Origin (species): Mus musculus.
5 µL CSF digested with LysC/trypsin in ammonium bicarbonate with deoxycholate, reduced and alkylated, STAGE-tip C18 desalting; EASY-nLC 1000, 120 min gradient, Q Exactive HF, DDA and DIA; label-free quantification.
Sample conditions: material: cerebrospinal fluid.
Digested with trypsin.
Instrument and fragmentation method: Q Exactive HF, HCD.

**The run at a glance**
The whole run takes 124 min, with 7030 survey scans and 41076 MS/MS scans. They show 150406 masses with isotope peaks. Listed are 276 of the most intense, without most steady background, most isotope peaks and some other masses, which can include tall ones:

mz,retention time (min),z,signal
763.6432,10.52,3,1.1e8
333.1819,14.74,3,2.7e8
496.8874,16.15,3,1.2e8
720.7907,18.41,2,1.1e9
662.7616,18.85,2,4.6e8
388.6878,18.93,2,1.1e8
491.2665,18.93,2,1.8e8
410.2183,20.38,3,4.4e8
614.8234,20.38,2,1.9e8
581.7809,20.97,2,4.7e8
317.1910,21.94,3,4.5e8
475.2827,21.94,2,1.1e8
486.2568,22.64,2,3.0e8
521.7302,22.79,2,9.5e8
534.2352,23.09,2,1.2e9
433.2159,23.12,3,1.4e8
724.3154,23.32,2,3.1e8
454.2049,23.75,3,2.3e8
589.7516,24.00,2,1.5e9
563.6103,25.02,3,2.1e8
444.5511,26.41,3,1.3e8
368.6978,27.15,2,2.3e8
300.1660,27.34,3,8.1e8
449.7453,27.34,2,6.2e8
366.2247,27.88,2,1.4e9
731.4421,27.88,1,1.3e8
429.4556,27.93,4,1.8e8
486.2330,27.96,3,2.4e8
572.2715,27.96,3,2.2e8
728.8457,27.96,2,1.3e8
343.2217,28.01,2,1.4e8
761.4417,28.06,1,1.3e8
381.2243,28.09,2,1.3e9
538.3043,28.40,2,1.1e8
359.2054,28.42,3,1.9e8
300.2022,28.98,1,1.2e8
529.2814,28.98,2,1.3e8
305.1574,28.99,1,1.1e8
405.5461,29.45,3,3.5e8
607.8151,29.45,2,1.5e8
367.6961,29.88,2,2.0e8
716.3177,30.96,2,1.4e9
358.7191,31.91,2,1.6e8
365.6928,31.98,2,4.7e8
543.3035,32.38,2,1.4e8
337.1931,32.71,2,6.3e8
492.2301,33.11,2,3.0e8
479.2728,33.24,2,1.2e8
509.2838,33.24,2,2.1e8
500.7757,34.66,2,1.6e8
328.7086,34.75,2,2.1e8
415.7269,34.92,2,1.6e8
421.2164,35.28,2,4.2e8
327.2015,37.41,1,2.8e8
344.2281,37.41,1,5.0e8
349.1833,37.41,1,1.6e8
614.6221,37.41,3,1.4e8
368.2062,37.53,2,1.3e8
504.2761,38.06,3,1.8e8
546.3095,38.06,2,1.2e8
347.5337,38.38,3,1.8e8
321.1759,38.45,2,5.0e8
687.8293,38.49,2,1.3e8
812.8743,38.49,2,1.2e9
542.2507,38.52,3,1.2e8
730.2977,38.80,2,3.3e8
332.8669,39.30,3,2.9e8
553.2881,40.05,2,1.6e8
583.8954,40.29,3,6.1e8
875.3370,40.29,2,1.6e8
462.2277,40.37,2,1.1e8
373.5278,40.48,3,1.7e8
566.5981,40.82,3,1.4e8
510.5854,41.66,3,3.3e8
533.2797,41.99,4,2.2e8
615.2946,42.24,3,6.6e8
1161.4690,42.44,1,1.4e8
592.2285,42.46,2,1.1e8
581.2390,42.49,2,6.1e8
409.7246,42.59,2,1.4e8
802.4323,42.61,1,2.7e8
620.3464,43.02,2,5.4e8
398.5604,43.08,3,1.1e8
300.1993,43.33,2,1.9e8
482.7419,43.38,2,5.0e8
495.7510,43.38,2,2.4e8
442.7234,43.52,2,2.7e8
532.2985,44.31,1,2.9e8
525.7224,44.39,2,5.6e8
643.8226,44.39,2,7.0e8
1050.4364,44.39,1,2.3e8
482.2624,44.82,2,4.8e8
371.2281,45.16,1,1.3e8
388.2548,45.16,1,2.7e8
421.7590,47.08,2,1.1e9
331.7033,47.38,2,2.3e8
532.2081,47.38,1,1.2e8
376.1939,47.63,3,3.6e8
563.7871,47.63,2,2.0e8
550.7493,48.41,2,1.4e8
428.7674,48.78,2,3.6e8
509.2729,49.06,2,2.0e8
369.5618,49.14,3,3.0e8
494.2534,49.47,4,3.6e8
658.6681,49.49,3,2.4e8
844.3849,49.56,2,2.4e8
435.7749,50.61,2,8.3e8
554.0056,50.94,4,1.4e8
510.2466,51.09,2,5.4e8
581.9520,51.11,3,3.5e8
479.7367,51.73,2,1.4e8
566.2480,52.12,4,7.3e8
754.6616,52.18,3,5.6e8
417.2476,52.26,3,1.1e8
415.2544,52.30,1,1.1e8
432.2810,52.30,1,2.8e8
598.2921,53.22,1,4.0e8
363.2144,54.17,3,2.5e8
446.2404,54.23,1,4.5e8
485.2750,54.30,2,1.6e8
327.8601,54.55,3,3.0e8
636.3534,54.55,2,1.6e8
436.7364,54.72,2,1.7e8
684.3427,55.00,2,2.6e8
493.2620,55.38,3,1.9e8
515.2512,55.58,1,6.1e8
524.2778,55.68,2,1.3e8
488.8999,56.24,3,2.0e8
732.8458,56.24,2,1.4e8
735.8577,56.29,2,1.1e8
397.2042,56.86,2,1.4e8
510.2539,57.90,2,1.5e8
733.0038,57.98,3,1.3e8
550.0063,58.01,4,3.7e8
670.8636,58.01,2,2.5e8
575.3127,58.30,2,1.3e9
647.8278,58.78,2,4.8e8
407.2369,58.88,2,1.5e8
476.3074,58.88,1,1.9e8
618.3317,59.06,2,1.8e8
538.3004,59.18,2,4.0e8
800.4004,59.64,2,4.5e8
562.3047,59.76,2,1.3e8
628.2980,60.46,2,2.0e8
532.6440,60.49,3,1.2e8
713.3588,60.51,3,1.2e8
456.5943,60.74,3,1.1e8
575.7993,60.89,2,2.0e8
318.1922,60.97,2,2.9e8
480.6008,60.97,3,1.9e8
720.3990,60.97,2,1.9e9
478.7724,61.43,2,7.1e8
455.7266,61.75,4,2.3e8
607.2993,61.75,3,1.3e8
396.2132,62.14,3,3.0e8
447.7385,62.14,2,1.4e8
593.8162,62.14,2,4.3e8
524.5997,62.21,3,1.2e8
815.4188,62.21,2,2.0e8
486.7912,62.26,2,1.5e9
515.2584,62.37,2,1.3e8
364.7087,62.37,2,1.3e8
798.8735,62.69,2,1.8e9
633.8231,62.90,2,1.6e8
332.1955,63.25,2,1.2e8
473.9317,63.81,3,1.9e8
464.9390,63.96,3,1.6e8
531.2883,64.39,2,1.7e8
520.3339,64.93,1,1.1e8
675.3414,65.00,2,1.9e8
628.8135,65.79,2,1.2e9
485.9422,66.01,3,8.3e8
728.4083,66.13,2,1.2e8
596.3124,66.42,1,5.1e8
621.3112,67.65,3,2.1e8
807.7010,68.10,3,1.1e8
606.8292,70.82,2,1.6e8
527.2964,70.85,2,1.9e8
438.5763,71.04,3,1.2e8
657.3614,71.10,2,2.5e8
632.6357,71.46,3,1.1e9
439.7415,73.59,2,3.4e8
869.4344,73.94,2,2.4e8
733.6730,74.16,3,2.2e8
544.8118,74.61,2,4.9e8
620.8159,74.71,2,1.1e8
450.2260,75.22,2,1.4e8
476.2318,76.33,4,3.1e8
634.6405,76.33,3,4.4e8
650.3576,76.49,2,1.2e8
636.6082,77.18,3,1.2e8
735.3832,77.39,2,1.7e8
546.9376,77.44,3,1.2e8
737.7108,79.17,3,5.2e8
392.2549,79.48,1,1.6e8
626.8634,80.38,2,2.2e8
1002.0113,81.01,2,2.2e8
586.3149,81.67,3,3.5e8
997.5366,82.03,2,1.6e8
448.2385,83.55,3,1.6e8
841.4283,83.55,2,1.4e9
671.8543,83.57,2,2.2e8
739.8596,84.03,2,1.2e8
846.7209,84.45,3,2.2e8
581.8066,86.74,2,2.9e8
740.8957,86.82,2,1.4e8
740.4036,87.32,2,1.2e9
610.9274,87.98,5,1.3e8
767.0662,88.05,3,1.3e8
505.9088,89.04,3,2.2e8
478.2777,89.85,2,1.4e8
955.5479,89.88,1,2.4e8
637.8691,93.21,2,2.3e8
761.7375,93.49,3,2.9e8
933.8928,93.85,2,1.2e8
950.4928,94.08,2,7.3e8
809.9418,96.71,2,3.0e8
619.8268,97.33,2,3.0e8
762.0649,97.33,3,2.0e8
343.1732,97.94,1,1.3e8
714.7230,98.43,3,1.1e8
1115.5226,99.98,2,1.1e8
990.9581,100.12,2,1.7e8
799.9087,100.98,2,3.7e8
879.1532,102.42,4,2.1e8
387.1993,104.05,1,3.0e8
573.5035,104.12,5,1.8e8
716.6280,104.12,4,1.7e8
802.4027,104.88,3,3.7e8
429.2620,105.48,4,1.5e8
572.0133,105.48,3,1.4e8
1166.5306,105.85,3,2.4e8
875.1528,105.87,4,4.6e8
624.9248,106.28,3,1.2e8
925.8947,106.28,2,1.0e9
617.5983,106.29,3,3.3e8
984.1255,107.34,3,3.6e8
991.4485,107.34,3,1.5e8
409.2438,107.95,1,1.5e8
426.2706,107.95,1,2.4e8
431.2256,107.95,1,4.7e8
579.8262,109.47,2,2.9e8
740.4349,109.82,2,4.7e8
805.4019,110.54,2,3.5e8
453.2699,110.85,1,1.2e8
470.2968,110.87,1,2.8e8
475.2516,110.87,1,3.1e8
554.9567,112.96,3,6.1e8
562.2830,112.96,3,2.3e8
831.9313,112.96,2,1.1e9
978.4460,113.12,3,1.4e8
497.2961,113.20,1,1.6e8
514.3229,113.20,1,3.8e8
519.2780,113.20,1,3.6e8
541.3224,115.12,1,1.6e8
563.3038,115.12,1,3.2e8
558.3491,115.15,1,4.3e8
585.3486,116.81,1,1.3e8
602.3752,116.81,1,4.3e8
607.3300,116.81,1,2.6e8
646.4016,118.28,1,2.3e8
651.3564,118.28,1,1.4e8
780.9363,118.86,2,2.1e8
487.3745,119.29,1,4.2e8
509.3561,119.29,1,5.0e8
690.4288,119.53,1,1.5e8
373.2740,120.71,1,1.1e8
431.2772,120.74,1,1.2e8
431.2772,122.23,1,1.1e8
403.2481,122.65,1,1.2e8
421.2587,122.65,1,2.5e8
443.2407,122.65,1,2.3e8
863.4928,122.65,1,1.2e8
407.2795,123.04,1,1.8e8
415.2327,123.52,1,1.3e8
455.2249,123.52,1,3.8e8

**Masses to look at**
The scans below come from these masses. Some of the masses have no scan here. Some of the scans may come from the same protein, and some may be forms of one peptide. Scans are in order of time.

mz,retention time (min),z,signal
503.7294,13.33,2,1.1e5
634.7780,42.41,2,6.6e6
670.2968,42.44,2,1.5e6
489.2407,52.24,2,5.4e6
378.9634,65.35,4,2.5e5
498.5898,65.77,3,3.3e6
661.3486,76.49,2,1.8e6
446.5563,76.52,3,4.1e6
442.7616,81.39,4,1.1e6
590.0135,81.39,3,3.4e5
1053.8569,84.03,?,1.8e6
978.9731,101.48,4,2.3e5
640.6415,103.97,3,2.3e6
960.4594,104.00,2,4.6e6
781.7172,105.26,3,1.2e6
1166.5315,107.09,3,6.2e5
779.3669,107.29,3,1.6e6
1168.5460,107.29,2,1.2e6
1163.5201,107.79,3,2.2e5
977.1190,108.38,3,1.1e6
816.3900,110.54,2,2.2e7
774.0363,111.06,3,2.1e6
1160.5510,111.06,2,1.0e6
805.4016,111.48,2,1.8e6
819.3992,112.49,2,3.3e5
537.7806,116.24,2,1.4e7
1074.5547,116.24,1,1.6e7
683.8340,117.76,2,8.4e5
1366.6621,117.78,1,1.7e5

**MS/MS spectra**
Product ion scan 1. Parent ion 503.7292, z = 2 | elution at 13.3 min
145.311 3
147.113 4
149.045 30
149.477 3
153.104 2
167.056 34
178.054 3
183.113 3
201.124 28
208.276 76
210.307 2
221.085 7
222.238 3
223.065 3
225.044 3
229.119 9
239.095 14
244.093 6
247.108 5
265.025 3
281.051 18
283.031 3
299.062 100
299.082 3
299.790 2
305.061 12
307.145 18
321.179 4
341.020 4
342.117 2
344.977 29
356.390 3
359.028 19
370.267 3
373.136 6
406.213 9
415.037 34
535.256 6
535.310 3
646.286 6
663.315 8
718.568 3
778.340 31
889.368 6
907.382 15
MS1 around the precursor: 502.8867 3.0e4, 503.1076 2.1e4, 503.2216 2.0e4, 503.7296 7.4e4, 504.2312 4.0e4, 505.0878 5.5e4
Leading candidate: VEDQEVC[Carbamidomethyl]K
Chance of being right: 99%
Fragment assignments: [(147.113, "y1+"), (201.124, "a2+"), (229.119, "b2+"), (307.145, "y2+"), (373.136, "int(EDQ)"), (406.213, "y3+"), (535.256, "y4+"), (646.286, "y5-NH3+"), (663.315, "y5+"), (778.340, "y6+"), (889.368, "y7-H2O+"), (907.382, "y7+")]

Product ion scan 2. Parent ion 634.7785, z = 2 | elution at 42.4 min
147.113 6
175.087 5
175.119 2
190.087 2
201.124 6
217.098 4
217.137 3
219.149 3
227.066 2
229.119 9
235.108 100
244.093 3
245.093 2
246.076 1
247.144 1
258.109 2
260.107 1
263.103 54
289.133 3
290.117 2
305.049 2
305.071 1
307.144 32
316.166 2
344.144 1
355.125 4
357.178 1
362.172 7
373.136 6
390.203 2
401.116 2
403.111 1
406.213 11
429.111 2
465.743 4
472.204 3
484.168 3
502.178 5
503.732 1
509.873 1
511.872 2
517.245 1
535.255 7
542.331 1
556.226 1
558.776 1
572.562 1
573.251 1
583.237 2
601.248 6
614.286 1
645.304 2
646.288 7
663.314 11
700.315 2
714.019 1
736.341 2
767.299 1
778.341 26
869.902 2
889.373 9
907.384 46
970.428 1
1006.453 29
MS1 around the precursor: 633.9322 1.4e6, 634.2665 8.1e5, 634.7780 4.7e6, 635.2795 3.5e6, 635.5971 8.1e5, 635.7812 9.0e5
Against scan 1, this peptide measures about 262.10 Da heavier. The peaks in common include scan 1's y1+, y2+, y3+, y4+, y5+, y6+ and y7+.
Leading candidate: DFVEDQEVC[Carbamidomethyl]K
Chance of being right: 99%
Fragment assignments: [(147.113, "y1+"), (201.124, "int(VE-CO)"), (219.149, "int(FV-CO)"), (229.119, "int(VE)"), (235.108, "a2+"), (244.093, "int(DQ)"), (245.093, "b2-H2O+"), (247.144, "int(FV)"), (258.109, "int(QE)"), (260.107, "int(VC[Carbamidomethyl])"), (263.103, "b2+"), (289.133, "y2-H2O+"), (290.117, "y2-NH3+"), (307.144, "y2+"), (344.144, "int(VED)"), (355.125, "int(EDQ-H2O)"), (357.178, "int(QEV)"), (362.172, "b3+"), (373.136, "int(EDQ)"), (406.213, "y3+"), (472.204, "int(VEDQ)"), (502.178, "int(EDQE)"), (503.732, "y8++"), (517.245, "y4-H2O+"), (535.255, "y4+"), (645.304, "y5-H2O+"), (646.288, "y5-NH3+"), (663.314, "y5+"), (778.341, "y6+"), (889.373, "y7-H2O+"), (907.384, "y7+"), (1006.453, "y8+")]

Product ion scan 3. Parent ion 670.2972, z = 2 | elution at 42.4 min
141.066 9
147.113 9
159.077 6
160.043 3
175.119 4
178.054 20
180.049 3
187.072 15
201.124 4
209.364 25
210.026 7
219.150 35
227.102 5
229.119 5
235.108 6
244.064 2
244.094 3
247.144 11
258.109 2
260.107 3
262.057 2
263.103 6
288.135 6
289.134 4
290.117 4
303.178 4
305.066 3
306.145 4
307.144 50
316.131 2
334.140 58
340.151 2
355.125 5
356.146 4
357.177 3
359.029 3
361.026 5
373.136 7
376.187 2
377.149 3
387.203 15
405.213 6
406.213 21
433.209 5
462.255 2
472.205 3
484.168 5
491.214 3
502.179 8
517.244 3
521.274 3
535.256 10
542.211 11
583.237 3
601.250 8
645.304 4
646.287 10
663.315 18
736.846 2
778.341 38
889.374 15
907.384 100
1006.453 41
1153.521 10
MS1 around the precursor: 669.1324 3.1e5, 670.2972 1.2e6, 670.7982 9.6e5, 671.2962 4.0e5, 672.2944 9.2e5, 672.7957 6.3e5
Against scan 2, this peptide measures about 71.04 Da heavier. The two peak together, so the shorter may have broken off the longer in the ion source. Recurring here: scan 2's y1+, y2+, y3+, y4+, y5+, y6+, y7+ and y8+. Shifted by that mass: that scan's b2+ to 334.140 (b3+ here), b3+ to 433.209 (b4+ here).
Leading candidate: ADFVEDQEVC[Carbamidomethyl]K
Chance of being right: 99%
Fragment assignments: [(147.113, "y1+"), (159.077, "a2+"), (187.072, "b2+"), (201.124, "int(VE-CO)"), (219.150, "int(FV-CO)"), (229.119, "int(VE)"), (235.108, "int(DF-CO)"), (244.094, "int(DQ)"), (247.144, "int(FV)"), (258.109, "int(QE)"), (260.107, "int(VC[Carbamidomethyl])"), (263.103, "int(DF)"), (289.134, "y2-H2O+"), (290.117, "y2-NH3+"), (306.145, "a3+"), (307.144, "y2+"), (316.131, "b3-H2O+"), (334.140, "b3+"), (355.125, "int(EDQ-H2O)"), (357.177, "int(QEV)"), (373.136, "int(EDQ)"), (376.187, "int(FVE)"), (405.213, "a4+"), (406.213, "y3+"), (433.209, "b4+"), (472.205, "int(VEDQ)"), (491.214, "int(DFVE)"), (502.179, "int(EDQE)"), (517.244, "y4-H2O+"), (535.256, "y4+"), (645.304, "y5-H2O+"), (646.287, "y5-NH3+"), (663.315, "y5+"), (778.341, "y6+"), (889.374, "y7-H2O+"), (907.384, "y7+"), (1006.453, "y8+"), (1153.521, "y9+")]

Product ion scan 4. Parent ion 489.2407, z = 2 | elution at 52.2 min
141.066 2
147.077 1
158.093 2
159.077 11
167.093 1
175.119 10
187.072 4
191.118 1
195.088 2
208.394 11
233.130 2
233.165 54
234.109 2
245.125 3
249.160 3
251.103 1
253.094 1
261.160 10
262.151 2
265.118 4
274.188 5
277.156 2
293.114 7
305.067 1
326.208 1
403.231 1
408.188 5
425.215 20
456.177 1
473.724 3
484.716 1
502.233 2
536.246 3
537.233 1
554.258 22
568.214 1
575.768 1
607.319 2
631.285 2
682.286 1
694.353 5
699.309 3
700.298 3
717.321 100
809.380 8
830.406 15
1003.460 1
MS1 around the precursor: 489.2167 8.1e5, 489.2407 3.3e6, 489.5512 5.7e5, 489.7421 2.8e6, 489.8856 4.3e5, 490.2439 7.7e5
Leading candidate: FIYEYSR
Chance of being right: 50%
Lower-ranked matches: FLYEYSR - 50%
These differ only by I and L, which have the same mass.
Fragment assignments for the leading candidate: [(158.093, "y1-NH3+"), (175.119, "y1+"), (233.165, "a2+"), (245.125, "y2-NH3+"), (249.160, "int(IY-CO)"), (251.103, "int(YS)"), (261.160, "b2+"), (262.151, "y2+"), (265.118, "int(YE-CO)"), (277.156, "int(IY)"), (293.114, "int(YE)"), (408.188, "y3-NH3+"), (425.215, "y3+"), (456.177, "int(YEY)"), (536.246, "y4-H2O+"), (537.233, "y4-NH3+"), (554.258, "y4+"), (699.309, "y5-H2O+"), (700.298, "y5-NH3+"), (717.321, "y5+"), (830.406, "y6+")]

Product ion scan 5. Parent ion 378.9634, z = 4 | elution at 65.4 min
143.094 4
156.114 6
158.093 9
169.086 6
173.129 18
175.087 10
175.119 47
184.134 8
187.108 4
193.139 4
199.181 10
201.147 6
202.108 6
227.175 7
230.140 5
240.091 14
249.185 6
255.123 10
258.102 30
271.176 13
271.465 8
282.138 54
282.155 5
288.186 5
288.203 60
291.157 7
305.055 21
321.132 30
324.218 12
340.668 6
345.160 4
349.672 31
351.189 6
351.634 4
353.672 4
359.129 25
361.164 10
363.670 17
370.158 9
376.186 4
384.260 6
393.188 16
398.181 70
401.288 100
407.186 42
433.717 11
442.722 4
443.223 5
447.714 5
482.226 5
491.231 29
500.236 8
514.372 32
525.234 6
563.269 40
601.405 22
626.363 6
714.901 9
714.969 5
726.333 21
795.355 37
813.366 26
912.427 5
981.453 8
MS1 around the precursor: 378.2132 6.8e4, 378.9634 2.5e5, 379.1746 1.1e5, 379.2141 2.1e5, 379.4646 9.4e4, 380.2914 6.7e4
Leading candidate: [Carbamidomethyl]-RHPDYSVSLLLR
Chance of being right: 40%
Lower-ranked matches: RH[Carbamidomethyl]PDYSVSLLLR - 30%
The fragments leave the site open.
Fragment assignments for the leading candidate: [(158.093, "y1-NH3+"), (175.119, "y1+"), (187.108, "int(SV)"), (199.181, "int(LL-CO)"), (201.147, "y3++"), (227.175, "int(LL)"), (271.176, "y2-NH3+"), (282.138, "b4++"), (288.203, "y2+"), (351.189, "b2+"), (363.670, "b5++"), (384.260, "y3-NH3+"), (398.181, "b6-H2O++"), (401.288, "y3+"), (407.186, "b6++"), (447.714, "b7-H2O++"), (491.231, "b8-H2O++"), (500.236, "b8++"), (514.372, "y4+"), (563.269, "b4+"), (601.405, "y5+"), (726.333, "b5+"), (795.355, "b6-H2O+"), (813.366, "b6+"), (912.427, "b7+"), (981.453, "b8-H2O+")]

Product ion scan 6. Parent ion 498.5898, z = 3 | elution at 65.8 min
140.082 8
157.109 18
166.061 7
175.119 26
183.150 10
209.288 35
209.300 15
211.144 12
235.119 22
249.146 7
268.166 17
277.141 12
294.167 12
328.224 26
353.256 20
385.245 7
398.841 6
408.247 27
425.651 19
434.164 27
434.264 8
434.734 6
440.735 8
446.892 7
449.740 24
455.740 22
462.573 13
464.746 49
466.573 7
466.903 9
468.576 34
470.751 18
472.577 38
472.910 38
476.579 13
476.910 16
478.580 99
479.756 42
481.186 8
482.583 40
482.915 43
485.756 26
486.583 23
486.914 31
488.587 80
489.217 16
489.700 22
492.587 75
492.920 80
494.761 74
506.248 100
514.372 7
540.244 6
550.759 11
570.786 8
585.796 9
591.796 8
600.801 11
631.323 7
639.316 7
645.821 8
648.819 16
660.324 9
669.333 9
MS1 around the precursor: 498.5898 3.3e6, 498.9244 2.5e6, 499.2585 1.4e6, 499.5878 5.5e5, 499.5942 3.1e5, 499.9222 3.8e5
Leading candidate: unknown

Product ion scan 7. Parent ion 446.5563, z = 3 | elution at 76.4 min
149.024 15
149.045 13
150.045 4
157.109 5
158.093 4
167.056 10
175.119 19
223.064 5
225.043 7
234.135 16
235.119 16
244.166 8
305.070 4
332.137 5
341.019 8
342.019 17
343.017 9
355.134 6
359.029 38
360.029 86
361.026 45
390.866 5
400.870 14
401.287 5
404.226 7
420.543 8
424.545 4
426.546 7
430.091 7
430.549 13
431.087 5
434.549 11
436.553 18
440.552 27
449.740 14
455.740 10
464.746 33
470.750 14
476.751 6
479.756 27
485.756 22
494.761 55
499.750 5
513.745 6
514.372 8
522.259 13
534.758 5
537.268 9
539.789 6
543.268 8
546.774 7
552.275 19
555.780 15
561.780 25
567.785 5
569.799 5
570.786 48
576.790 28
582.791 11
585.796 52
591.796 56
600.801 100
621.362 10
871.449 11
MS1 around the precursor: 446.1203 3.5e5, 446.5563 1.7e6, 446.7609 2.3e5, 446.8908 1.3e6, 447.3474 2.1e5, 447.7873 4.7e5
Leading candidate: HPDYSVSLLLR and a calcium ion in place of two protons (+37.947 Da), position not fixed by the fragments
Chance of being right: 90%
Fragment assignments: [(157.109, "y1-H2O+"), (158.093, "y1-NH3+"), (175.119, "y1+"), (235.119, "b2+"), (400.870, "y10+++"), (401.287, "y3+"), (440.552, "precursor-H2O+++"), (514.372, "y4+"), (543.268, "y9-H2O++"), (552.275, "y9++"), (591.796, "y10-H2O++"), (600.801, "y10++")]

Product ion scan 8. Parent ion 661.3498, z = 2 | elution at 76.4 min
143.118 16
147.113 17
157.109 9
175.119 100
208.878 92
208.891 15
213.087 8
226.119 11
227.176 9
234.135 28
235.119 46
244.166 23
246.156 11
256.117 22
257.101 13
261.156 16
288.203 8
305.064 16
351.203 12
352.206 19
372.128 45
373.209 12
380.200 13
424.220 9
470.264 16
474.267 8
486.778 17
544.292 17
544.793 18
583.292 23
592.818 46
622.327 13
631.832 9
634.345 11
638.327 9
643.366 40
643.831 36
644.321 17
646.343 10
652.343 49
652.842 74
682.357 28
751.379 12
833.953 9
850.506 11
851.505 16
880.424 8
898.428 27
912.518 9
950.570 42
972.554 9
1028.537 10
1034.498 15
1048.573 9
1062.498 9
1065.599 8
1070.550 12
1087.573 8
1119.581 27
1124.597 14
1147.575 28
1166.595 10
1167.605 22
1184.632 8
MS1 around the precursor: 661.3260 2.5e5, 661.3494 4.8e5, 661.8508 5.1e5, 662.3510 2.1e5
Relative to scan 7, this peptide measures about 15.96 Da lighter. The peaks in common include scan 7's b2+ and y1+. Moved by the same mass, divided by the ion's charge: scan 7's y9++ to 544.292, y10++ to 592.818.
Leading candidate: HPDYSVSLLLR and a sodium ion in place of a proton (+21.982 Da), position not fixed by the fragments
Chance of being right: 90%
Fragment assignments: [(157.109, "y1-H2O+"), (175.119, "y1+"), (235.119, "b2+"), (288.203, "y2+"), (372.128, "b3+"), (544.292, "y9++"), (544.793, "y9++ isotope"), (592.818, "y10++"), (652.343, "precursor-H2O++"), (652.842, "precursor-H2O++ isotope"), (950.570, "y8+"), (1034.498, "b9+"), (1070.550, "y9-NH3+"), (1087.573, "y9+"), (1119.581, "a10+"), (1147.575, "b10+"), (1167.605, "y10-NH3+"), (1184.632, "y10+")]

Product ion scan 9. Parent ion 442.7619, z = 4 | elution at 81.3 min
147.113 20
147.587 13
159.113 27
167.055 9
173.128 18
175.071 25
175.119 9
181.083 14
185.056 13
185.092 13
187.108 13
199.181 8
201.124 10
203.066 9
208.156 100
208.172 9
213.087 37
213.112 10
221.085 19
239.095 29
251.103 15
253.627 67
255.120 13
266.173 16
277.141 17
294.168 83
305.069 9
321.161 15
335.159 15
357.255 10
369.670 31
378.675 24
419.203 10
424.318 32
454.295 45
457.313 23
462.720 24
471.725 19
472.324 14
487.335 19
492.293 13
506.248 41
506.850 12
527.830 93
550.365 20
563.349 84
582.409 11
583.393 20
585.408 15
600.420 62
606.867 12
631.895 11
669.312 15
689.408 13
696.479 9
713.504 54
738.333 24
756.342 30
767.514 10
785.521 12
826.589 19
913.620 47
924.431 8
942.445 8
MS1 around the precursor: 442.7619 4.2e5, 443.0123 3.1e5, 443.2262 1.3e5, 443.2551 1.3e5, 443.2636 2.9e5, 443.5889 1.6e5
Leading candidate: RHPDYSVSLLLRLAK
Chance of being right: 99%
Fragment assignments: [(147.113, "y1+"), (147.587, "b2++"), (185.092, "int(PD-CO)"), (187.108, "b3-H2O++"), (201.124, "y2-NH3+"), (213.087, "int(PD)"), (251.103, "int(YS)"), (253.627, "b4++"), (266.173, "a2+"), (277.141, "b2-NH3+"), (294.168, "b2+"), (335.159, "b5++"), (357.255, "y6++"), (369.670, "b6-H2O++"), (378.675, "b6++"), (419.203, "b7-H2O++"), (457.313, "y8++"), (462.720, "b8-H2O++"), (471.725, "b8++"), (487.335, "y4+"), (492.293, "y13+++"), (506.248, "b4+"), (506.850, "y9++"), (550.365, "y10++"), (583.393, "y5-NH3+"), (600.420, "y5+"), (631.895, "y11++"), (669.312, "b5+"), (689.408, "y12++"), (696.479, "y6-NH3+"), (713.504, "y6+"), (738.333, "b6-H2O+"), (756.342, "b6+"), (826.589, "y7+"), (913.620, "y8+"), (924.431, "b8-H2O+"), (942.445, "b8+")]

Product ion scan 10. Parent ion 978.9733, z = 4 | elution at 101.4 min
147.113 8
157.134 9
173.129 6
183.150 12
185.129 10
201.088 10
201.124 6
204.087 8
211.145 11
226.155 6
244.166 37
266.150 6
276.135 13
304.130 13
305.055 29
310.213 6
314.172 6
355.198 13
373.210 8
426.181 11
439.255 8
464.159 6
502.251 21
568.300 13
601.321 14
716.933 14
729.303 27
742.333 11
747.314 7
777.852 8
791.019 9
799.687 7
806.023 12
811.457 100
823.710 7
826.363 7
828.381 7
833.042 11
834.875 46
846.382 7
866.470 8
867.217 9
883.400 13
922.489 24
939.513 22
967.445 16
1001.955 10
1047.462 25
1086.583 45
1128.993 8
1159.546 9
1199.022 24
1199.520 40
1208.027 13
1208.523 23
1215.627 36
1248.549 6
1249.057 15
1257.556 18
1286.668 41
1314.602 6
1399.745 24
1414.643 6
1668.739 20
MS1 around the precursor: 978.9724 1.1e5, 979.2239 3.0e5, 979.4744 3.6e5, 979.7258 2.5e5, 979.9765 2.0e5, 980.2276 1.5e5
Leading candidate: KYEATLEKC[Carbamidomethyl]C[Carbamidomethyl]AEANPPAC[Carbamidomethyl]YGTVLAEFQPLVEEPK
Chance of being right: 99%
Fragment assignments: [(147.113, "y1+"), (157.134, "int(LA-CO)"), (173.129, "int(TV-CO)"), (183.150, "int(PL-CO)"), (185.129, "int(LA)"), (201.088, "int(EA)"), (201.124, "int(TV)"), (211.145, "int(PL)"), (226.155, "y2-H2O+"), (244.166, "y2+"), (266.150, "int(PPA)"), (276.135, "int(FQ)"), (310.213, "int(PLV)"), (314.172, "int(LAE)"), (355.198, "y3-H2O+"), (373.210, "y3+"), (426.181, "int(PPAC[Carbamidomethyl])"), (439.255, "int(PLVE)"), (502.251, "y4+"), (568.300, "int(PLVEE)"), (601.321, "y5+"), (742.333, "b12++"), (777.852, "b13++"), (811.457, "y7+"), (826.363, "b14-NH3++"), (834.875, "b14++"), (883.400, "b15++"), (922.489, "y8-NH3+"), (939.513, "y8+"), (967.445, "b17++"), (1047.462, "b18++"), (1086.583, "y9+"), (1128.993, "b19++"), (1199.022, "b21-H2O++"), (1199.520, "b21-NH3++"), (1208.027, "b21++"), (1208.523, "b21++ isotope"), (1215.627, "y10+"), (1248.549, "b22-H2O++"), (1249.057, "b22-NH3++"), (1257.556, "b22++"), (1286.668, "y11+"), (1399.745, "y12+"), (1668.739, "b14+")]

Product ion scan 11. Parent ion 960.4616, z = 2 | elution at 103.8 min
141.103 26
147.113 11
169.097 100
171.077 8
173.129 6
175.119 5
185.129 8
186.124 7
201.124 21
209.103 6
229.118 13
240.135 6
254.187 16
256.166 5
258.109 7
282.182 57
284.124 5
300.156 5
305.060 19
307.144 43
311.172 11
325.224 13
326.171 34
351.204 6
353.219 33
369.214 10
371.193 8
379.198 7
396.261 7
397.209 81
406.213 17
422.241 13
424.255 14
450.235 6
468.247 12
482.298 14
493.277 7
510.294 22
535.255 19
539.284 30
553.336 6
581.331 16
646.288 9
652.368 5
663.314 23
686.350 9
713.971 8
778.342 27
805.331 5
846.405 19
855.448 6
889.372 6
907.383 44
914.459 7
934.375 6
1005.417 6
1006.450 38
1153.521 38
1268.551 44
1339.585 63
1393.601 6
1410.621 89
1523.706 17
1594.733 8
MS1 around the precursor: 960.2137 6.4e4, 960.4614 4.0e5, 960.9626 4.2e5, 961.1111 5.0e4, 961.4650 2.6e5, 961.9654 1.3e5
Relative to scan 3, this peptide measures about 580.33 Da heavier. The peaks in common include that scan's y2+, y3+, y4+, y5+, y6+, y7+, y8+ and y9+. Shifted by that mass: scan 3's b3+ to 914.459 (b9+ here).
Leading candidate: DLPAIAADFVEDQEVC[Carbamidomethyl]K
Chance of being right: 99%
Fragment assignments: [(141.103, "int(PA-CO)"), (147.113, "y1+"), (169.097, "int(PA)"), (185.129, "int(AI)"), (201.124, "a2+"), (229.118, "b2+"), (256.166, "int(AIA)"), (258.109, "int(QE)"), (282.182, "int(LPA)"), (307.144, "y2+"), (326.171, "b3+"), (353.219, "int(PAIA)"), (369.214, "a4+"), (371.193, "int(IAAD)"), (379.198, "b4-H2O+"), (397.209, "b4+"), (406.213, "y3+"), (424.255, "int(PAIAA)"), (482.298, "a5+"), (510.294, "b5+"), (535.255, "y4+"), (539.284, "int(PAIAAD)"), (553.336, "a6+"), (581.331, "b6+"), (646.288, "y5-NH3+"), (652.368, "b7+"), (663.314, "y5+"), (778.342, "y6+"), (846.405, "y15++"), (889.372, "y7-H2O+"), (907.383, "y7+"), (914.459, "b9+"), (1006.450, "y8+"), (1153.521, "y9+"), (1268.551, "y10+"), (1339.585, "y11+"), (1393.601, "y12-NH3+"), (1410.621, "y12+"), (1523.706, "y13+"), (1594.733, "y14+")]

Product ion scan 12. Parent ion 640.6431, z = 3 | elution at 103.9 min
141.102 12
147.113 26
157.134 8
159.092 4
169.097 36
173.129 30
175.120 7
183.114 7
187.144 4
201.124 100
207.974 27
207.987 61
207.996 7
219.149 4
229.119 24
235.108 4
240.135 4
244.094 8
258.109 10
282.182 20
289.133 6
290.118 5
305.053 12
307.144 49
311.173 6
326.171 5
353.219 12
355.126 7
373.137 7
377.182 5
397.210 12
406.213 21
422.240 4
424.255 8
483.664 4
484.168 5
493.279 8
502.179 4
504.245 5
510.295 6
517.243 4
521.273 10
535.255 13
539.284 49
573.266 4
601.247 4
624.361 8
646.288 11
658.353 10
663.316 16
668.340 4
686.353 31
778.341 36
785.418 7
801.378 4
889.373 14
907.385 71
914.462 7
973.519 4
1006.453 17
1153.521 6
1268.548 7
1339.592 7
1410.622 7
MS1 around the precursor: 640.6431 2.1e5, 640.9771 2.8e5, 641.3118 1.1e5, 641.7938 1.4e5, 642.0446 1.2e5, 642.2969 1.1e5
Same neutral mass as scan 11, in a different charge state and at about the same time. The peaks in common include scan 11's y5+, y6+, y7+, y8+, y9+, y10+, y11+ and y12+.
Leading candidate: DLPAIAADFVEDQEVC[Carbamidomethyl]K
Chance of being right: 99%
Fragment assignments: [(141.102, "int(PA-CO)"), (147.113, "y1+"), (169.097, "int(PA)"), (201.124, "a2+"), (229.119, "b2+"), (244.094, "int(DQ)"), (258.109, "int(QE)"), (282.182, "int(LPA)"), (289.133, "y2-H2O+"), (290.118, "y2-NH3+"), (307.144, "y2+"), (326.171, "b3+"), (353.219, "int(PAIA)"), (355.126, "int(EDQ-H2O)"), (373.137, "int(EDQ)"), (397.210, "b4+"), (406.213, "y3+"), (424.255, "int(PAIAA)"), (502.179, "int(EDQE)"), (510.295, "b5+"), (517.243, "y4-H2O+"), (535.255, "y4+"), (539.284, "int(PAIAAD)"), (646.288, "y5-NH3+"), (663.316, "y5+"), (778.341, "y6+"), (889.373, "y7-H2O+"), (907.385, "y7+"), (914.462, "b9+"), (1006.453, "y8+"), (1153.521, "y9+"), (1268.548, "y10+"), (1339.592, "y11+"), (1410.622, "y12+")]

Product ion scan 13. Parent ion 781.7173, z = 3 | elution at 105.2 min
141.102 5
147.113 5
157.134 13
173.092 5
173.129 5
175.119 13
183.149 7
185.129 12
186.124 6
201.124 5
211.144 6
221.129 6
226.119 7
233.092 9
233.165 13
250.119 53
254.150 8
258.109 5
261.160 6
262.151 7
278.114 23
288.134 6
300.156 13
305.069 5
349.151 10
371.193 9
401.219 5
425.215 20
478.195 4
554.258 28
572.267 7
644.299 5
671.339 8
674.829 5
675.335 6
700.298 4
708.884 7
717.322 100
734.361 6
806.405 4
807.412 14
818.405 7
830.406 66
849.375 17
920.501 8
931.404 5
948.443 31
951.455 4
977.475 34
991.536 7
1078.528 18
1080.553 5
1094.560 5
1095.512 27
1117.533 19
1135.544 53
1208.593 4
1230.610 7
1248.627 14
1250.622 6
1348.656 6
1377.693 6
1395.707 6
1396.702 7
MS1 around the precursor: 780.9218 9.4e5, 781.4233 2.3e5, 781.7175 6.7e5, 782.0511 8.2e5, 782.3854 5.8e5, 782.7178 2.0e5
Leading candidate: NYAEAK[Carbamidomethyl]DVFLGTFLYEYSR
Chance of being right: 65%
Lower-ranked matches: NYAEAKD[Carbamidomethyl]VFLGTFLYEYSR - 5%
The fragments leave the site open.
Fragment assignments for the leading candidate: [(175.119, "y1+"), (233.165, "int(FL-CO)"), (250.119, "a2+"), (261.160, "int(FL)"), (262.151, "y2+"), (278.114, "b2+"), (349.151, "b3+"), (425.215, "y3+"), (478.195, "b4+"), (554.258, "y4+"), (674.829, "b12-H2O++"), (675.335, "b12-H2O++ isotope"), (700.298, "y5-NH3+"), (717.322, "y5+"), (830.406, "y6+"), (849.375, "b7+"), (948.443, "b8+"), (951.455, "b16-NH3++"), (977.475, "y7+"), (1078.528, "y8+"), (1095.512, "b9+"), (1117.533, "y9-H2O+"), (1135.544, "y9+"), (1208.593, "b10+"), (1230.610, "y10-H2O+"), (1248.627, "y10+"), (1348.656, "b12-H2O+"), (1377.693, "y11-H2O+"), (1395.707, "y11+"), (1396.702, "y11+ isotope")]

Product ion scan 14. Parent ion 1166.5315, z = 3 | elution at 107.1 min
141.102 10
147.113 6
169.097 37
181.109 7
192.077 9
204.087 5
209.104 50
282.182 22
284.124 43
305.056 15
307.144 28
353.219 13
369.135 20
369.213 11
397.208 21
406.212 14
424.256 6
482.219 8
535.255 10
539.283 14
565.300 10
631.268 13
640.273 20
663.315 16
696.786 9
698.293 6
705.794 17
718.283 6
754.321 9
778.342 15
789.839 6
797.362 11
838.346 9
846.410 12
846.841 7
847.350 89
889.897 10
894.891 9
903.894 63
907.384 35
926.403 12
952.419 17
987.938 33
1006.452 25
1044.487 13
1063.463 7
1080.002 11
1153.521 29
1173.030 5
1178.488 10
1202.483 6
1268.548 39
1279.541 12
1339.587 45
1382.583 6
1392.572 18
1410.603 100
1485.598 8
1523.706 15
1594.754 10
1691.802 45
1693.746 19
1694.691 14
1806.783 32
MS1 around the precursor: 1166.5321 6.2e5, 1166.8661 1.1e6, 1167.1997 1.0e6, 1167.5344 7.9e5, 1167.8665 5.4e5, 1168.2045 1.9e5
Against scan 11, the neutral mass is about 1577.66 Da heavier. The peaks in common include scan 11's y7+, y8+, y9+, y10+, y11+, y13+, y14+ and y15++. Shifted by that mass: that scan's b2+ to 1806.783 (b16+ here).
Leading candidate: AHC[Carbamidomethyl]LSEVEHDTMPADLPAIAADFVEDQEVC[Carbamidomethyl]K
Chance of being right: 99%
Fragment assignments: [(141.102, "int(PA-CO)"), (147.113, "y1+"), (169.097, "int(PA)"), (181.109, "a2+"), (209.104, "b2+"), (282.182, "int(LPA)"), (284.124, "int(PAD)"), (307.144, "y2+"), (353.219, "int(PAIA)"), (369.135, "b3+"), (397.208, "int(PADL)"), (406.212, "y3+"), (424.256, "int(PAIAA)"), (482.219, "b4+"), (535.255, "y4+"), (539.283, "int(PAIAAD)"), (565.300, "int(PADLPA)"), (631.268, "b11-H2O++"), (640.273, "b11++"), (663.315, "y5+"), (696.786, "b12-H2O++"), (698.293, "b6+"), (705.794, "b12++"), (754.321, "b13++"), (778.342, "y6+"), (789.839, "b14++"), (797.362, "b7+"), (838.346, "b15-H2O++"), (846.410, "y15++"), (847.350, "b15++"), (894.891, "b16-H2O++"), (903.894, "b16++"), (907.384, "y7+"), (926.403, "b8+"), (952.419, "b17++"), (987.938, "b18++"), (1006.452, "y8+"), (1044.487, "b19++"), (1063.463, "b9+"), (1080.002, "b20++"), (1153.521, "y9+"), (1173.030, "b22++"), (1178.488, "b10+"), (1268.548, "y10+"), (1279.541, "b11+"), (1339.587, "y11+"), (1392.572, "b12-H2O+"), (1523.706, "y13+"), (1594.754, "y14+"), (1691.802, "y15+"), (1806.783, "b16+")]

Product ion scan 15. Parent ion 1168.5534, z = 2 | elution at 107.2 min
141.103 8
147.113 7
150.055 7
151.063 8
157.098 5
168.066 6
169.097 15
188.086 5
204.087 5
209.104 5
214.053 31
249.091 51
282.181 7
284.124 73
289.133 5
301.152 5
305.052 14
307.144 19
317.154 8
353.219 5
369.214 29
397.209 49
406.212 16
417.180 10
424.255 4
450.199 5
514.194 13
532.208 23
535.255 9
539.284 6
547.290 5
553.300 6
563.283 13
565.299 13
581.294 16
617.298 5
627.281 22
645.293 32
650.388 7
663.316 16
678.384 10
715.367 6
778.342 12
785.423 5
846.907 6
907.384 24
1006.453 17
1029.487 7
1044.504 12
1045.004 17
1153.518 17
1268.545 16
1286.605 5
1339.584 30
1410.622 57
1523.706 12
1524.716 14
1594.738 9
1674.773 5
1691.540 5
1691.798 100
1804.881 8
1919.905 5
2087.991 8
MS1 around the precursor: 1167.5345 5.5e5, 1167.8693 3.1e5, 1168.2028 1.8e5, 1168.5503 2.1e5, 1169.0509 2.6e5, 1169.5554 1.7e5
Relative to scan 11, this peptide measures about 416.18 Da heavier. Shared peaks include that scan's y7+, y8+, y9+, y10+, y11+, y12+, y13+ and y14+. Shifted by that mass: scan 11's b2+ to 645.293 (b6+ here).
Leading candidate: TM[Oxidation]PADLPAIAADFVEDQEVC[Carbamidomethyl]K
Chance of being right: 90%
Fragment assignments: [(141.103, "int(PA-CO)"), (147.113, "y1+"), (169.097, "int(PA)"), (249.091, "b2+"), (282.181, "int(LPA)"), (284.124, "int(PAD)"), (289.133, "y2-H2O+"), (307.144, "y2+"), (353.219, "int(PAIA)"), (397.209, "int(PADL)"), (406.212, "y3+"), (417.180, "b4+"), (424.255, "int(PAIAA)"), (514.194, "b5-H2O+"), (532.208, "b5+"), (535.255, "y4+"), (539.284, "int(PAIAAD)"), (565.299, "int(PADLPA)"), (581.294, "b6-CH4SO+"), (617.298, "a6+"), (627.281, "b6-H2O+"), (645.293, "b6+"), (663.316, "y5+"), (778.342, "y6+"), (907.384, "y7+"), (1006.453, "y8+"), (1044.504, "y19++"), (1045.004, "y19++ isotope"), (1153.518, "y9+"), (1268.545, "y10+"), (1339.584, "y11+"), (1410.622, "y12+"), (1523.706, "y13+"), (1524.716, "y13+ isotope"), (1594.738, "y14+"), (1674.773, "y15-NH3+"), (1691.798, "y15+"), (1804.881, "y16+"), (1919.905, "y17+"), (2087.991, "y19+")]

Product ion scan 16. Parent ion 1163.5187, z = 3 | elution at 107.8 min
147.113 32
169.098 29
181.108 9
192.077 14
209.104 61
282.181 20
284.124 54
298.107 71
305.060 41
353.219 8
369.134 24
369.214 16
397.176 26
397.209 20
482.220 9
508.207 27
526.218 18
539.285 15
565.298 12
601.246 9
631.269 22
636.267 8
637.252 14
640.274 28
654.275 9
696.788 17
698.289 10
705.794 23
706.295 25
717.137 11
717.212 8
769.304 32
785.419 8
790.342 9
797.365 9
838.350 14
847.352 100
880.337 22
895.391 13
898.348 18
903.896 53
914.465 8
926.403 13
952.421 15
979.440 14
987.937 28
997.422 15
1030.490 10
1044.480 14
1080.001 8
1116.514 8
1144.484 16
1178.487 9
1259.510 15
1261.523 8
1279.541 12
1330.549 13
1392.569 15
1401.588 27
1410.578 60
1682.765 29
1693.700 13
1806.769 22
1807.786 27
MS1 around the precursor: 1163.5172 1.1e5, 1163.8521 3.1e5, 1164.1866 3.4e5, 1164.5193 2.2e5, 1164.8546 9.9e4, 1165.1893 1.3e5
Relative to scan 14, the neutral mass is about 9.04 Da lighter. Recurring here: that scan's b15++, b16+, b16++, b17++, b18++, b19++, b20++ and y1+. Moved by the same mass: scan 14's y2+ to 298.107, y3+ to 397.176, y4+ to 526.218, y5+ to 654.275, y6+ to 769.304.
Leading candidate: AHC[Carbamidomethyl]LSEVEHDTMPADLPAIAADFVEDQEVC[Trioxidation]K
Chance of being right: 90%
Fragment assignments: [(147.113, "y1+"), (169.098, "int(PA)"), (181.108, "a2+"), (209.104, "b2+"), (282.181, "int(LPA)"), (284.124, "int(PAD)"), (298.107, "y2+"), (353.219, "int(PAIA)"), (369.134, "b3+"), (397.176, "y3+"), (397.209, "int(PADL)"), (482.220, "b4+"), (508.207, "y4-H2O+"), (526.218, "y4+"), (539.285, "int(PAIAAD)"), (565.298, "int(PADLPA)"), (631.269, "b11-H2O++"), (636.267, "y5-H2O+"), (637.252, "y5-NH3+"), (640.274, "b11++"), (654.275, "y5+"), (696.788, "b12-H2O++"), (698.289, "b6+"), (705.794, "b12++"), (706.295, "b12++ isotope"), (769.304, "y6+"), (797.365, "b7+"), (838.350, "b15-H2O++"), (847.352, "b15++"), (880.337, "y7-H2O+"), (898.348, "y7+"), (903.896, "b16++"), (926.403, "b8+"), (952.421, "b17++"), (987.937, "b18++"), (997.422, "y8+"), (1044.480, "b19++"), (1080.001, "b20++"), (1144.484, "y9+"), (1178.487, "b10+"), (1259.510, "y10+"), (1261.523, "b11-H2O+"), (1279.541, "b11+"), (1330.549, "y11+"), (1392.569, "b12-H2O+"), (1401.588, "y12+"), (1410.578, "b12+"), (1682.765, "y15+"), (1693.700, "b15+"), (1806.769, "b16+"), (1807.786, "b16+ isotope")]

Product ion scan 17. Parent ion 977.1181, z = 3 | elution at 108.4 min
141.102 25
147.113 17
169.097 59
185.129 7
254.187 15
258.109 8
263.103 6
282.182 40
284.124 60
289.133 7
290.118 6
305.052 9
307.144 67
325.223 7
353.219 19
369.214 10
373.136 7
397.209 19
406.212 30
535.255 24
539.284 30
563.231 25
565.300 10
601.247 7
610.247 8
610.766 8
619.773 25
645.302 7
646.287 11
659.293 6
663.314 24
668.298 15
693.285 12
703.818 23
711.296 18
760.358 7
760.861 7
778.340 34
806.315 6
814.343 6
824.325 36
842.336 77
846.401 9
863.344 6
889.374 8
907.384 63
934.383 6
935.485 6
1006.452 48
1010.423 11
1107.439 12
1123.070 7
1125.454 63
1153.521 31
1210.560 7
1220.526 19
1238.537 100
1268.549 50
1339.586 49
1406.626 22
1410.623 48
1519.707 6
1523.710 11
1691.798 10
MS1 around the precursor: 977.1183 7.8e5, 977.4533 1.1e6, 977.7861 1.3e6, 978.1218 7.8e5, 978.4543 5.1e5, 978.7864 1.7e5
Against scan 14, this peptide measures about 568.24 Da lighter. The peaks in common include scan 14's y7+, y8+, y9+, y10+, y11+, y13+, y15+ and y15++. Shifted by that mass, divided by the ion's charge: that scan's b10+ to 610.247 (b5+ here), b11+ to 711.296 (b6+ here), b15++ to 563.231 (b10++ here), b16+ to 1238.537 (b11+ here), b16++ to 619.773 (b11++ here).
Leading candidate: EVEHDTMPADLPAIAADFVEDQEVC[Carbamidomethyl]K
Chance of being right: 99%
Fragment assignments: [(141.102, "int(PA-CO)"), (147.113, "y1+"), (169.097, "int(PA)"), (185.129, "int(AI)"), (258.109, "int(QE)"), (263.103, "int(DF)"), (282.182, "int(LPA)"), (284.124, "int(PAD)"), (289.133, "y2-H2O+"), (290.118, "y2-NH3+"), (307.144, "y2+"), (353.219, "int(PAIA)"), (373.136, "int(EDQ)"), (397.209, "int(PADL)"), (406.212, "y3+"), (535.255, "y4+"), (539.284, "int(PAIAAD)"), (563.231, "b10++"), (565.300, "int(PADLPA)"), (610.247, "b5+"), (610.766, "b11-H2O++"), (619.773, "b11++"), (645.302, "y5-H2O+"), (646.287, "y5-NH3+"), (659.293, "b12-H2O++"), (663.314, "y5+"), (668.298, "b12++"), (693.285, "b6-H2O+"), (703.818, "b13++"), (711.296, "b6+"), (760.358, "b14++"), (760.861, "b14++ isotope"), (778.340, "y6+"), (814.343, "a7+"), (824.325, "b7-H2O+"), (842.336, "b7+"), (846.401, "y15++"), (889.374, "y7-H2O+"), (907.384, "y7+"), (1006.452, "y8+"), (1010.423, "b9+"), (1107.439, "b10-H2O+"), (1125.454, "b10+"), (1153.521, "y9+"), (1220.526, "b11-H2O+"), (1238.537, "b11+"), (1268.549, "y10+"), (1339.586, "y11+"), (1406.626, "b13+"), (1410.623, "y12+"), (1519.707, "b14+"), (1523.710, "y13+"), (1691.798, "y15+")]

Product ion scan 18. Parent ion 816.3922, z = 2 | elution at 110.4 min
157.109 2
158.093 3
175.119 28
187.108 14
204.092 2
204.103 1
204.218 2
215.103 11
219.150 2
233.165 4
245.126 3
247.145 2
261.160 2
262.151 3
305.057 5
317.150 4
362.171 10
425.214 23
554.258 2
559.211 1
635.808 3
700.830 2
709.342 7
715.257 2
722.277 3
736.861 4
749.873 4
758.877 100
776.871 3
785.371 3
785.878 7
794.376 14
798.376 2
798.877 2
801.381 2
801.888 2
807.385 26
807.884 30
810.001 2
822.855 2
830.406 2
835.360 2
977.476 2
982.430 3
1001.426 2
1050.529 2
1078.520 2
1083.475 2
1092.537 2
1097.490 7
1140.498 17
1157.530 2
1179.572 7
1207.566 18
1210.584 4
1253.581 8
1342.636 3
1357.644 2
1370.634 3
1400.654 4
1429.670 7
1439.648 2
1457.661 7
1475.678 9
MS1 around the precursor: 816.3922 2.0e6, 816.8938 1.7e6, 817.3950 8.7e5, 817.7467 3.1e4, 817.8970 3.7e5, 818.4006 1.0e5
Leading candidate: none found

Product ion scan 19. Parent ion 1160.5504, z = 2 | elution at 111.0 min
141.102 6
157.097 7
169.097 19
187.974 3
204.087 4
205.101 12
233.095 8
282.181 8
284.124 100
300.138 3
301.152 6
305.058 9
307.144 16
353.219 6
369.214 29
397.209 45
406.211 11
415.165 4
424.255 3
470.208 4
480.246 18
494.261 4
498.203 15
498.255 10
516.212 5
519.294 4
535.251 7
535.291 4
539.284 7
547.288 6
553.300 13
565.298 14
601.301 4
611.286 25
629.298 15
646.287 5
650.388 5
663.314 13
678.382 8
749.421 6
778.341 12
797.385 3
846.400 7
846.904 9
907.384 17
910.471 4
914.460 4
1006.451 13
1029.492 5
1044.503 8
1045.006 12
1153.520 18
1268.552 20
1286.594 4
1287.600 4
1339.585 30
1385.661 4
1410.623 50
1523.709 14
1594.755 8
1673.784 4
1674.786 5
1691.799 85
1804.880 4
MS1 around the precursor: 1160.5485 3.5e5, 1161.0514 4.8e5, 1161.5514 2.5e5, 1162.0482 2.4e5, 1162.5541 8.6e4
Relative to scan 15, the neutral mass is about 16.01 Da lighter. The peaks in common include that scan's y10+, y11+, y12+, y13+, y14+, y15+, y16+ and y19++. Moved by the same mass: scan 15's b5+ to 516.212, b6+ to 629.298.
Leading candidate: TMPADLPAIAADFVEDQEVC[Carbamidomethyl]K
Chance of being right: 99%
Fragment assignments: [(141.102, "int(PA-CO)"), (169.097, "int(PA)"), (205.101, "a2+"), (233.095, "b2+"), (282.181, "int(LPA)"), (284.124, "int(PAD)"), (300.138, "int(MPA)"), (307.144, "y2+"), (353.219, "int(PAIA)"), (397.209, "int(PADL)"), (406.211, "y3+"), (415.165, "int(MPAD)"), (424.255, "int(PAIAA)"), (494.261, "int(PADLP)"), (498.203, "b5-H2O+"), (516.212, "b5+"), (535.251, "y4+"), (539.284, "int(PAIAAD)"), (565.298, "int(PADLPA)"), (601.301, "a6+"), (611.286, "b6-H2O+"), (629.298, "b6+"), (646.287, "y5-NH3+"), (663.314, "y5+"), (778.341, "y6+"), (797.385, "b8+"), (846.400, "y15++"), (846.904, "y15++ isotope"), (907.384, "y7+"), (910.471, "b9+"), (1006.451, "y8+"), (1044.503, "y19++"), (1045.006, "y19++ isotope"), (1153.520, "y9+"), (1268.552, "y10+"), (1339.585, "y11+"), (1410.623, "y12+"), (1523.709, "y13+"), (1594.755, "y14+"), (1673.784, "y15-H2O+"), (1674.786, "y15-H2O+ isotope"), (1691.799, "y15+"), (1804.880, "y16+")]

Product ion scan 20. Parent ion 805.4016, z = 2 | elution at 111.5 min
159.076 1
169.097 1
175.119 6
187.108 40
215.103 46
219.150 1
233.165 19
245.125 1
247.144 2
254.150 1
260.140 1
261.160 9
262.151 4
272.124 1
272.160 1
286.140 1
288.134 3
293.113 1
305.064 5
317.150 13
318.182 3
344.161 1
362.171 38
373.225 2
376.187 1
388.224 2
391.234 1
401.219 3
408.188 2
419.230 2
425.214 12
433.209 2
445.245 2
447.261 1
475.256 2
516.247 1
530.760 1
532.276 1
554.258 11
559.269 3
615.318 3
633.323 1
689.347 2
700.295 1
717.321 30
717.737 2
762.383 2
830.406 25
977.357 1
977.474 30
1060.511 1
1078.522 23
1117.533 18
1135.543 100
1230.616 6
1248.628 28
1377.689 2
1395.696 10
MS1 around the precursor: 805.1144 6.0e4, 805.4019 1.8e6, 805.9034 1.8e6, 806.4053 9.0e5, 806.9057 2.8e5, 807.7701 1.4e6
Leading candidate: DVFLGTFLYEYSR
Chance of being right: 99%
Fragment assignments: [(159.076, "int(GT)"), (175.119, "y1+"), (187.108, "a2+"), (215.103, "b2+"), (219.150, "int(VF-CO)"), (233.165, "int(FL-CO)"), (245.125, "y2-NH3+"), (247.144, "int(VF)"), (254.150, "int(LGT-H2O)"), (261.160, "int(FL)"), (262.151, "y2+"), (272.160, "int(LGT)"), (293.113, "int(YE)"), (318.182, "int(FLG)"), (344.161, "b3-H2O+"), (362.171, "b3+"), (408.188, "y3-NH3+"), (419.230, "int(FLGT)"), (425.214, "y3+"), (447.261, "a4+"), (475.256, "b4+"), (530.760, "y8-H2O++"), (532.276, "b5+"), (554.258, "y4+"), (559.269, "y9-H2O++"), (615.318, "b6-H2O+"), (633.323, "b6+"), (689.347, "y11-H2O++"), (700.295, "y5-NH3+"), (717.321, "y5+"), (762.383, "b7-H2O+"), (830.406, "y6+"), (977.474, "y7+"), (1060.511, "y8-H2O+"), (1078.522, "y8+"), (1117.533, "y9-H2O+"), (1135.543, "y9+"), (1230.616, "y10-H2O+"), (1248.628, "y10+"), (1377.689, "y11-H2O+"), (1395.696, "y11+")]

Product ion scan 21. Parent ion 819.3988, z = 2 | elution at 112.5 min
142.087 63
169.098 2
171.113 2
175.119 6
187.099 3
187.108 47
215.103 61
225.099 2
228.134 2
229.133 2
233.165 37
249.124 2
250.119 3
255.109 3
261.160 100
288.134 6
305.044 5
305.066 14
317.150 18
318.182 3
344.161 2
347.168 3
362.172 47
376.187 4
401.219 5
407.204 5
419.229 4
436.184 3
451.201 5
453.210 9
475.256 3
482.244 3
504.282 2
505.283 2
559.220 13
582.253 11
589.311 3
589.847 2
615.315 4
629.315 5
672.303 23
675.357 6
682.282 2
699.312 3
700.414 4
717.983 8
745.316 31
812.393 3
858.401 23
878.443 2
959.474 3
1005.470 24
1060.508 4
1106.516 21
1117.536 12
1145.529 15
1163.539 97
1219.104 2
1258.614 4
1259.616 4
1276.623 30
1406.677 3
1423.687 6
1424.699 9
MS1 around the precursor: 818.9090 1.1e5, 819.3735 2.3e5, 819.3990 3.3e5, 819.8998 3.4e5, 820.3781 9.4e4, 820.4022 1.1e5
Compared with scan 20, the neutral mass is about 27.99 Da heavier. Shared peaks include that scan's b2+, b3+, b4+ and y1+. Moved by the same mass: that scan's y3+ to 453.210, y4+ to 582.253, y5+ to 745.316, y6+ to 858.401, y7+ to 1005.470.
Leading candidate: DVFLGTFLYEYS[Formyl]R
Chance of being right: 90%
Fragment assignments: [(171.113, "int(LG)"), (175.119, "y1+"), (187.108, "a2+"), (215.103, "b2+"), (233.165, "int(FL-CO)"), (249.124, "int(TF)"), (261.160, "int(FL)"), (318.182, "int(FLG)"), (344.161, "b3-H2O+"), (362.172, "b3+"), (419.229, "int(FLGT)"), (436.184, "y3-NH3+"), (453.210, "y3+"), (475.256, "b4+"), (582.253, "y4+"), (615.315, "b6-H2O+"), (745.316, "y5+"), (858.401, "y6+"), (1005.470, "y7+"), (1106.516, "y8+"), (1145.529, "y9-H2O+"), (1163.539, "y9+"), (1258.614, "y10-H2O+"), (1259.616, "y10-H2O+ isotope"), (1276.623, "y10+"), (1406.677, "y11-NH3+"), (1423.687, "y11+"), (1424.699, "y11+ isotope")]

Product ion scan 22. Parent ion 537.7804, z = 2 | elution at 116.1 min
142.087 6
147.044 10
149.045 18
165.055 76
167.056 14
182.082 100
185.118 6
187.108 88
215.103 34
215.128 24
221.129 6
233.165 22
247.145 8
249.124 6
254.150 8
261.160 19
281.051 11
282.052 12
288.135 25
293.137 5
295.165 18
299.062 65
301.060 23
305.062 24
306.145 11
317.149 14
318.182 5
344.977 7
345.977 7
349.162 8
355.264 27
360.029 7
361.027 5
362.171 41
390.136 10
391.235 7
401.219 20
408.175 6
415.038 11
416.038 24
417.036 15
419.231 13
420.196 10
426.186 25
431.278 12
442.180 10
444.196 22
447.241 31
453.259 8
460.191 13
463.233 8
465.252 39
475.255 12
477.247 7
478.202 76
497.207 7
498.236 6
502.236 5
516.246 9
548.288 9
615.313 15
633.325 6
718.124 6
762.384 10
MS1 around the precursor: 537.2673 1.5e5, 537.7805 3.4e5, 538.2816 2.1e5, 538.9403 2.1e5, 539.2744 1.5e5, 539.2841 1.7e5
Compared with scan 20, the neutral mass is about 535.24 Da lighter. Recurring here: scan 20's b2+, b3+, b4+ and b6+. Shifted by that mass: scan 20's y5+ to 182.082 (y1+ here), y6+ to 295.165 (y2+ here).
Leading candidate: DVFLGTFLY
Chance of being right: 99%
Fragment assignments: [(182.082, "y1+"), (187.108, "a2+"), (215.103, "b2+"), (288.135, "int(GTF-H2O)"), (295.165, "y2+"), (306.145, "int(GTF)"), (318.182, "int(FLG)"), (362.171, "b3+"), (419.231, "int(FLGT)"), (475.255, "b4+"), (615.313, "b6-H2O+"), (633.325, "b6+"), (762.384, "b7-H2O+")]

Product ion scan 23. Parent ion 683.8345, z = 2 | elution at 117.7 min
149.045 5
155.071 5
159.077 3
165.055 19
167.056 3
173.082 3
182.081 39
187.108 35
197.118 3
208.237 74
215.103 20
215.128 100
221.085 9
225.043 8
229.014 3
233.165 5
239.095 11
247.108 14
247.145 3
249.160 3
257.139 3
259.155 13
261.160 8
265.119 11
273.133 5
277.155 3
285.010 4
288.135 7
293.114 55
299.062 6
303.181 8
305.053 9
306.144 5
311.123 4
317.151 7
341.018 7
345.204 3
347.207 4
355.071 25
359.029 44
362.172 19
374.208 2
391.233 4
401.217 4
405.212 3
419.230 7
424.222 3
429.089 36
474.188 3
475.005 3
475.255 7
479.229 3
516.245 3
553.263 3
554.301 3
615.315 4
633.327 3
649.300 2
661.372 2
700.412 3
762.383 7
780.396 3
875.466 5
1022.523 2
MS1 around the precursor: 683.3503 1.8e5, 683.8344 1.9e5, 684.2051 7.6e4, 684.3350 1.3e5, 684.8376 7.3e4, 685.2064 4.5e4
Compared with scan 20, this peptide measures about 243.13 Da lighter. The peaks in common include scan 20's b2+, b3+, b4+ and b6+. Moved by the same mass: scan 20's y3+ to 182.081 (y1+ here), y4+ to 311.123 (y2+ here), y5+ to 474.188 (y3+ here).
Leading candidate: DVFLGTFLYEY
Chance of being right: 99%
Fragment assignments: [(182.081, "y1+"), (187.108, "a2+"), (215.103, "b2+"), (288.135, "int(GTF-H2O)"), (293.114, "y2-H2O+"), (306.144, "int(GTF)"), (311.123, "y2+"), (362.172, "b3+"), (419.230, "int(FLGT)"), (424.222, "int(FLY)"), (474.188, "y3+"), (475.255, "b4+"), (553.263, "int(FLYE)"), (615.315, "b6-H2O+"), (633.327, "b6+"), (762.383, "b7-H2O+"), (780.396, "b7+"), (875.466, "b8-H2O+")]

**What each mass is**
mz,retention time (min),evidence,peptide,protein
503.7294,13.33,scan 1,VEDQEVC[Carbamidomethyl]K,Alb
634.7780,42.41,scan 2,DFVEDQEVC[Carbamidomethyl]K,Alb
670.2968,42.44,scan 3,ADFVEDQEVC[Carbamidomethyl]K,Alb
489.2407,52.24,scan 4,FIYEYSR (I or L uncertain),Alb (or a close relative)
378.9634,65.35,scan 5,[Carbamidomethyl]-RHPDYSVSLLLR (only a guess),"Alb, if the peptide is right"
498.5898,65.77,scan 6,not assigned,-
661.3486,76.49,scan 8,"HPDYSVSLLLR, carrying a sodium ion in place of a proton (+21.982 Da) at an undetermined site",Alb
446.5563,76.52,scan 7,"HPDYSVSLLLR and a calcium ion in place of two protons (+37.947 Da), position not fixed by the fragments",Alb
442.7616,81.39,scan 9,RHPDYSVSLLLRLAK,Alb
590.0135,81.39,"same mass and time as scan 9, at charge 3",RHPDYSVSLLLRLAK,Alb
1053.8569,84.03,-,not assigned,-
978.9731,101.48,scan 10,KYEATLEKC[Carbamidomethyl]C[Carbamidomethyl]AEANPPAC[Carbamidomethyl]YGTVLAEFQPLVEEPK,Alb
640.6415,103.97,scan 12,DLPAIAADFVEDQEVC[Carbamidomethyl]K,Alb
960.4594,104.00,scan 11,DLPAIAADFVEDQEVC[Carbamidomethyl]K,Alb
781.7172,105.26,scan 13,NYAEAK[Carbamidomethyl]DVFLGTFLYEYSR (uncertain),"Alb, if the peptide is right"
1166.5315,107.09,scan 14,AHC[Carbamidomethyl]LSEVEHDTMPADLPAIAADFVEDQEVC[Carbamidomethyl]K,Alb
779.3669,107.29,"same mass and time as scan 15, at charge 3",TM[Oxidation]PADLPAIAADFVEDQEVC[Carbamidomethyl]K,Alb
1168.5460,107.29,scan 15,TM[Oxidation]PADLPAIAADFVEDQEVC[Carbamidomethyl]K,Alb
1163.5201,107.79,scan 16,AHC[Carbamidomethyl]LSEVEHDTMPADLPAIAADFVEDQEVC[Trioxidation]K,Alb
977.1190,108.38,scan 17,EVEHDTMPADLPAIAADFVEDQEVC[Carbamidomethyl]K,Alb
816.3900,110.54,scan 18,not assigned,-
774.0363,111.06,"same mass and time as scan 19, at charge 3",TMPADLPAIAADFVEDQEVC[Carbamidomethyl]K,Alb
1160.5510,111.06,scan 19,TMPADLPAIAADFVEDQEVC[Carbamidomethyl]K,Alb
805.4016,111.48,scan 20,DVFLGTFLYEYSR,Alb
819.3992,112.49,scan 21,DVFLGTFLYEYS[Formyl]R,Alb
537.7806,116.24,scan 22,DVFLGTFLY,Alb
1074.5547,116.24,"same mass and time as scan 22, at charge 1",DVFLGTFLY,Alb
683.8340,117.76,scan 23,DVFLGTFLYEY,Alb
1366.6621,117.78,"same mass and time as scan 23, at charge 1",DVFLGTFLYEY,Alb

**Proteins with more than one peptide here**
- Scans 1, 2, 3, 4, 7, 8, 9, 10, 11, 12, 14, 15, 16, 17, 19, 20, 21, 22 and 23: 14 peptides of Albumin (Alb, P07724). These scans cover residues 311-341 and 348-409 of its 608 residues. 1 of the peptides could also come from a close relative. Scans 5 and 13 may belong here too.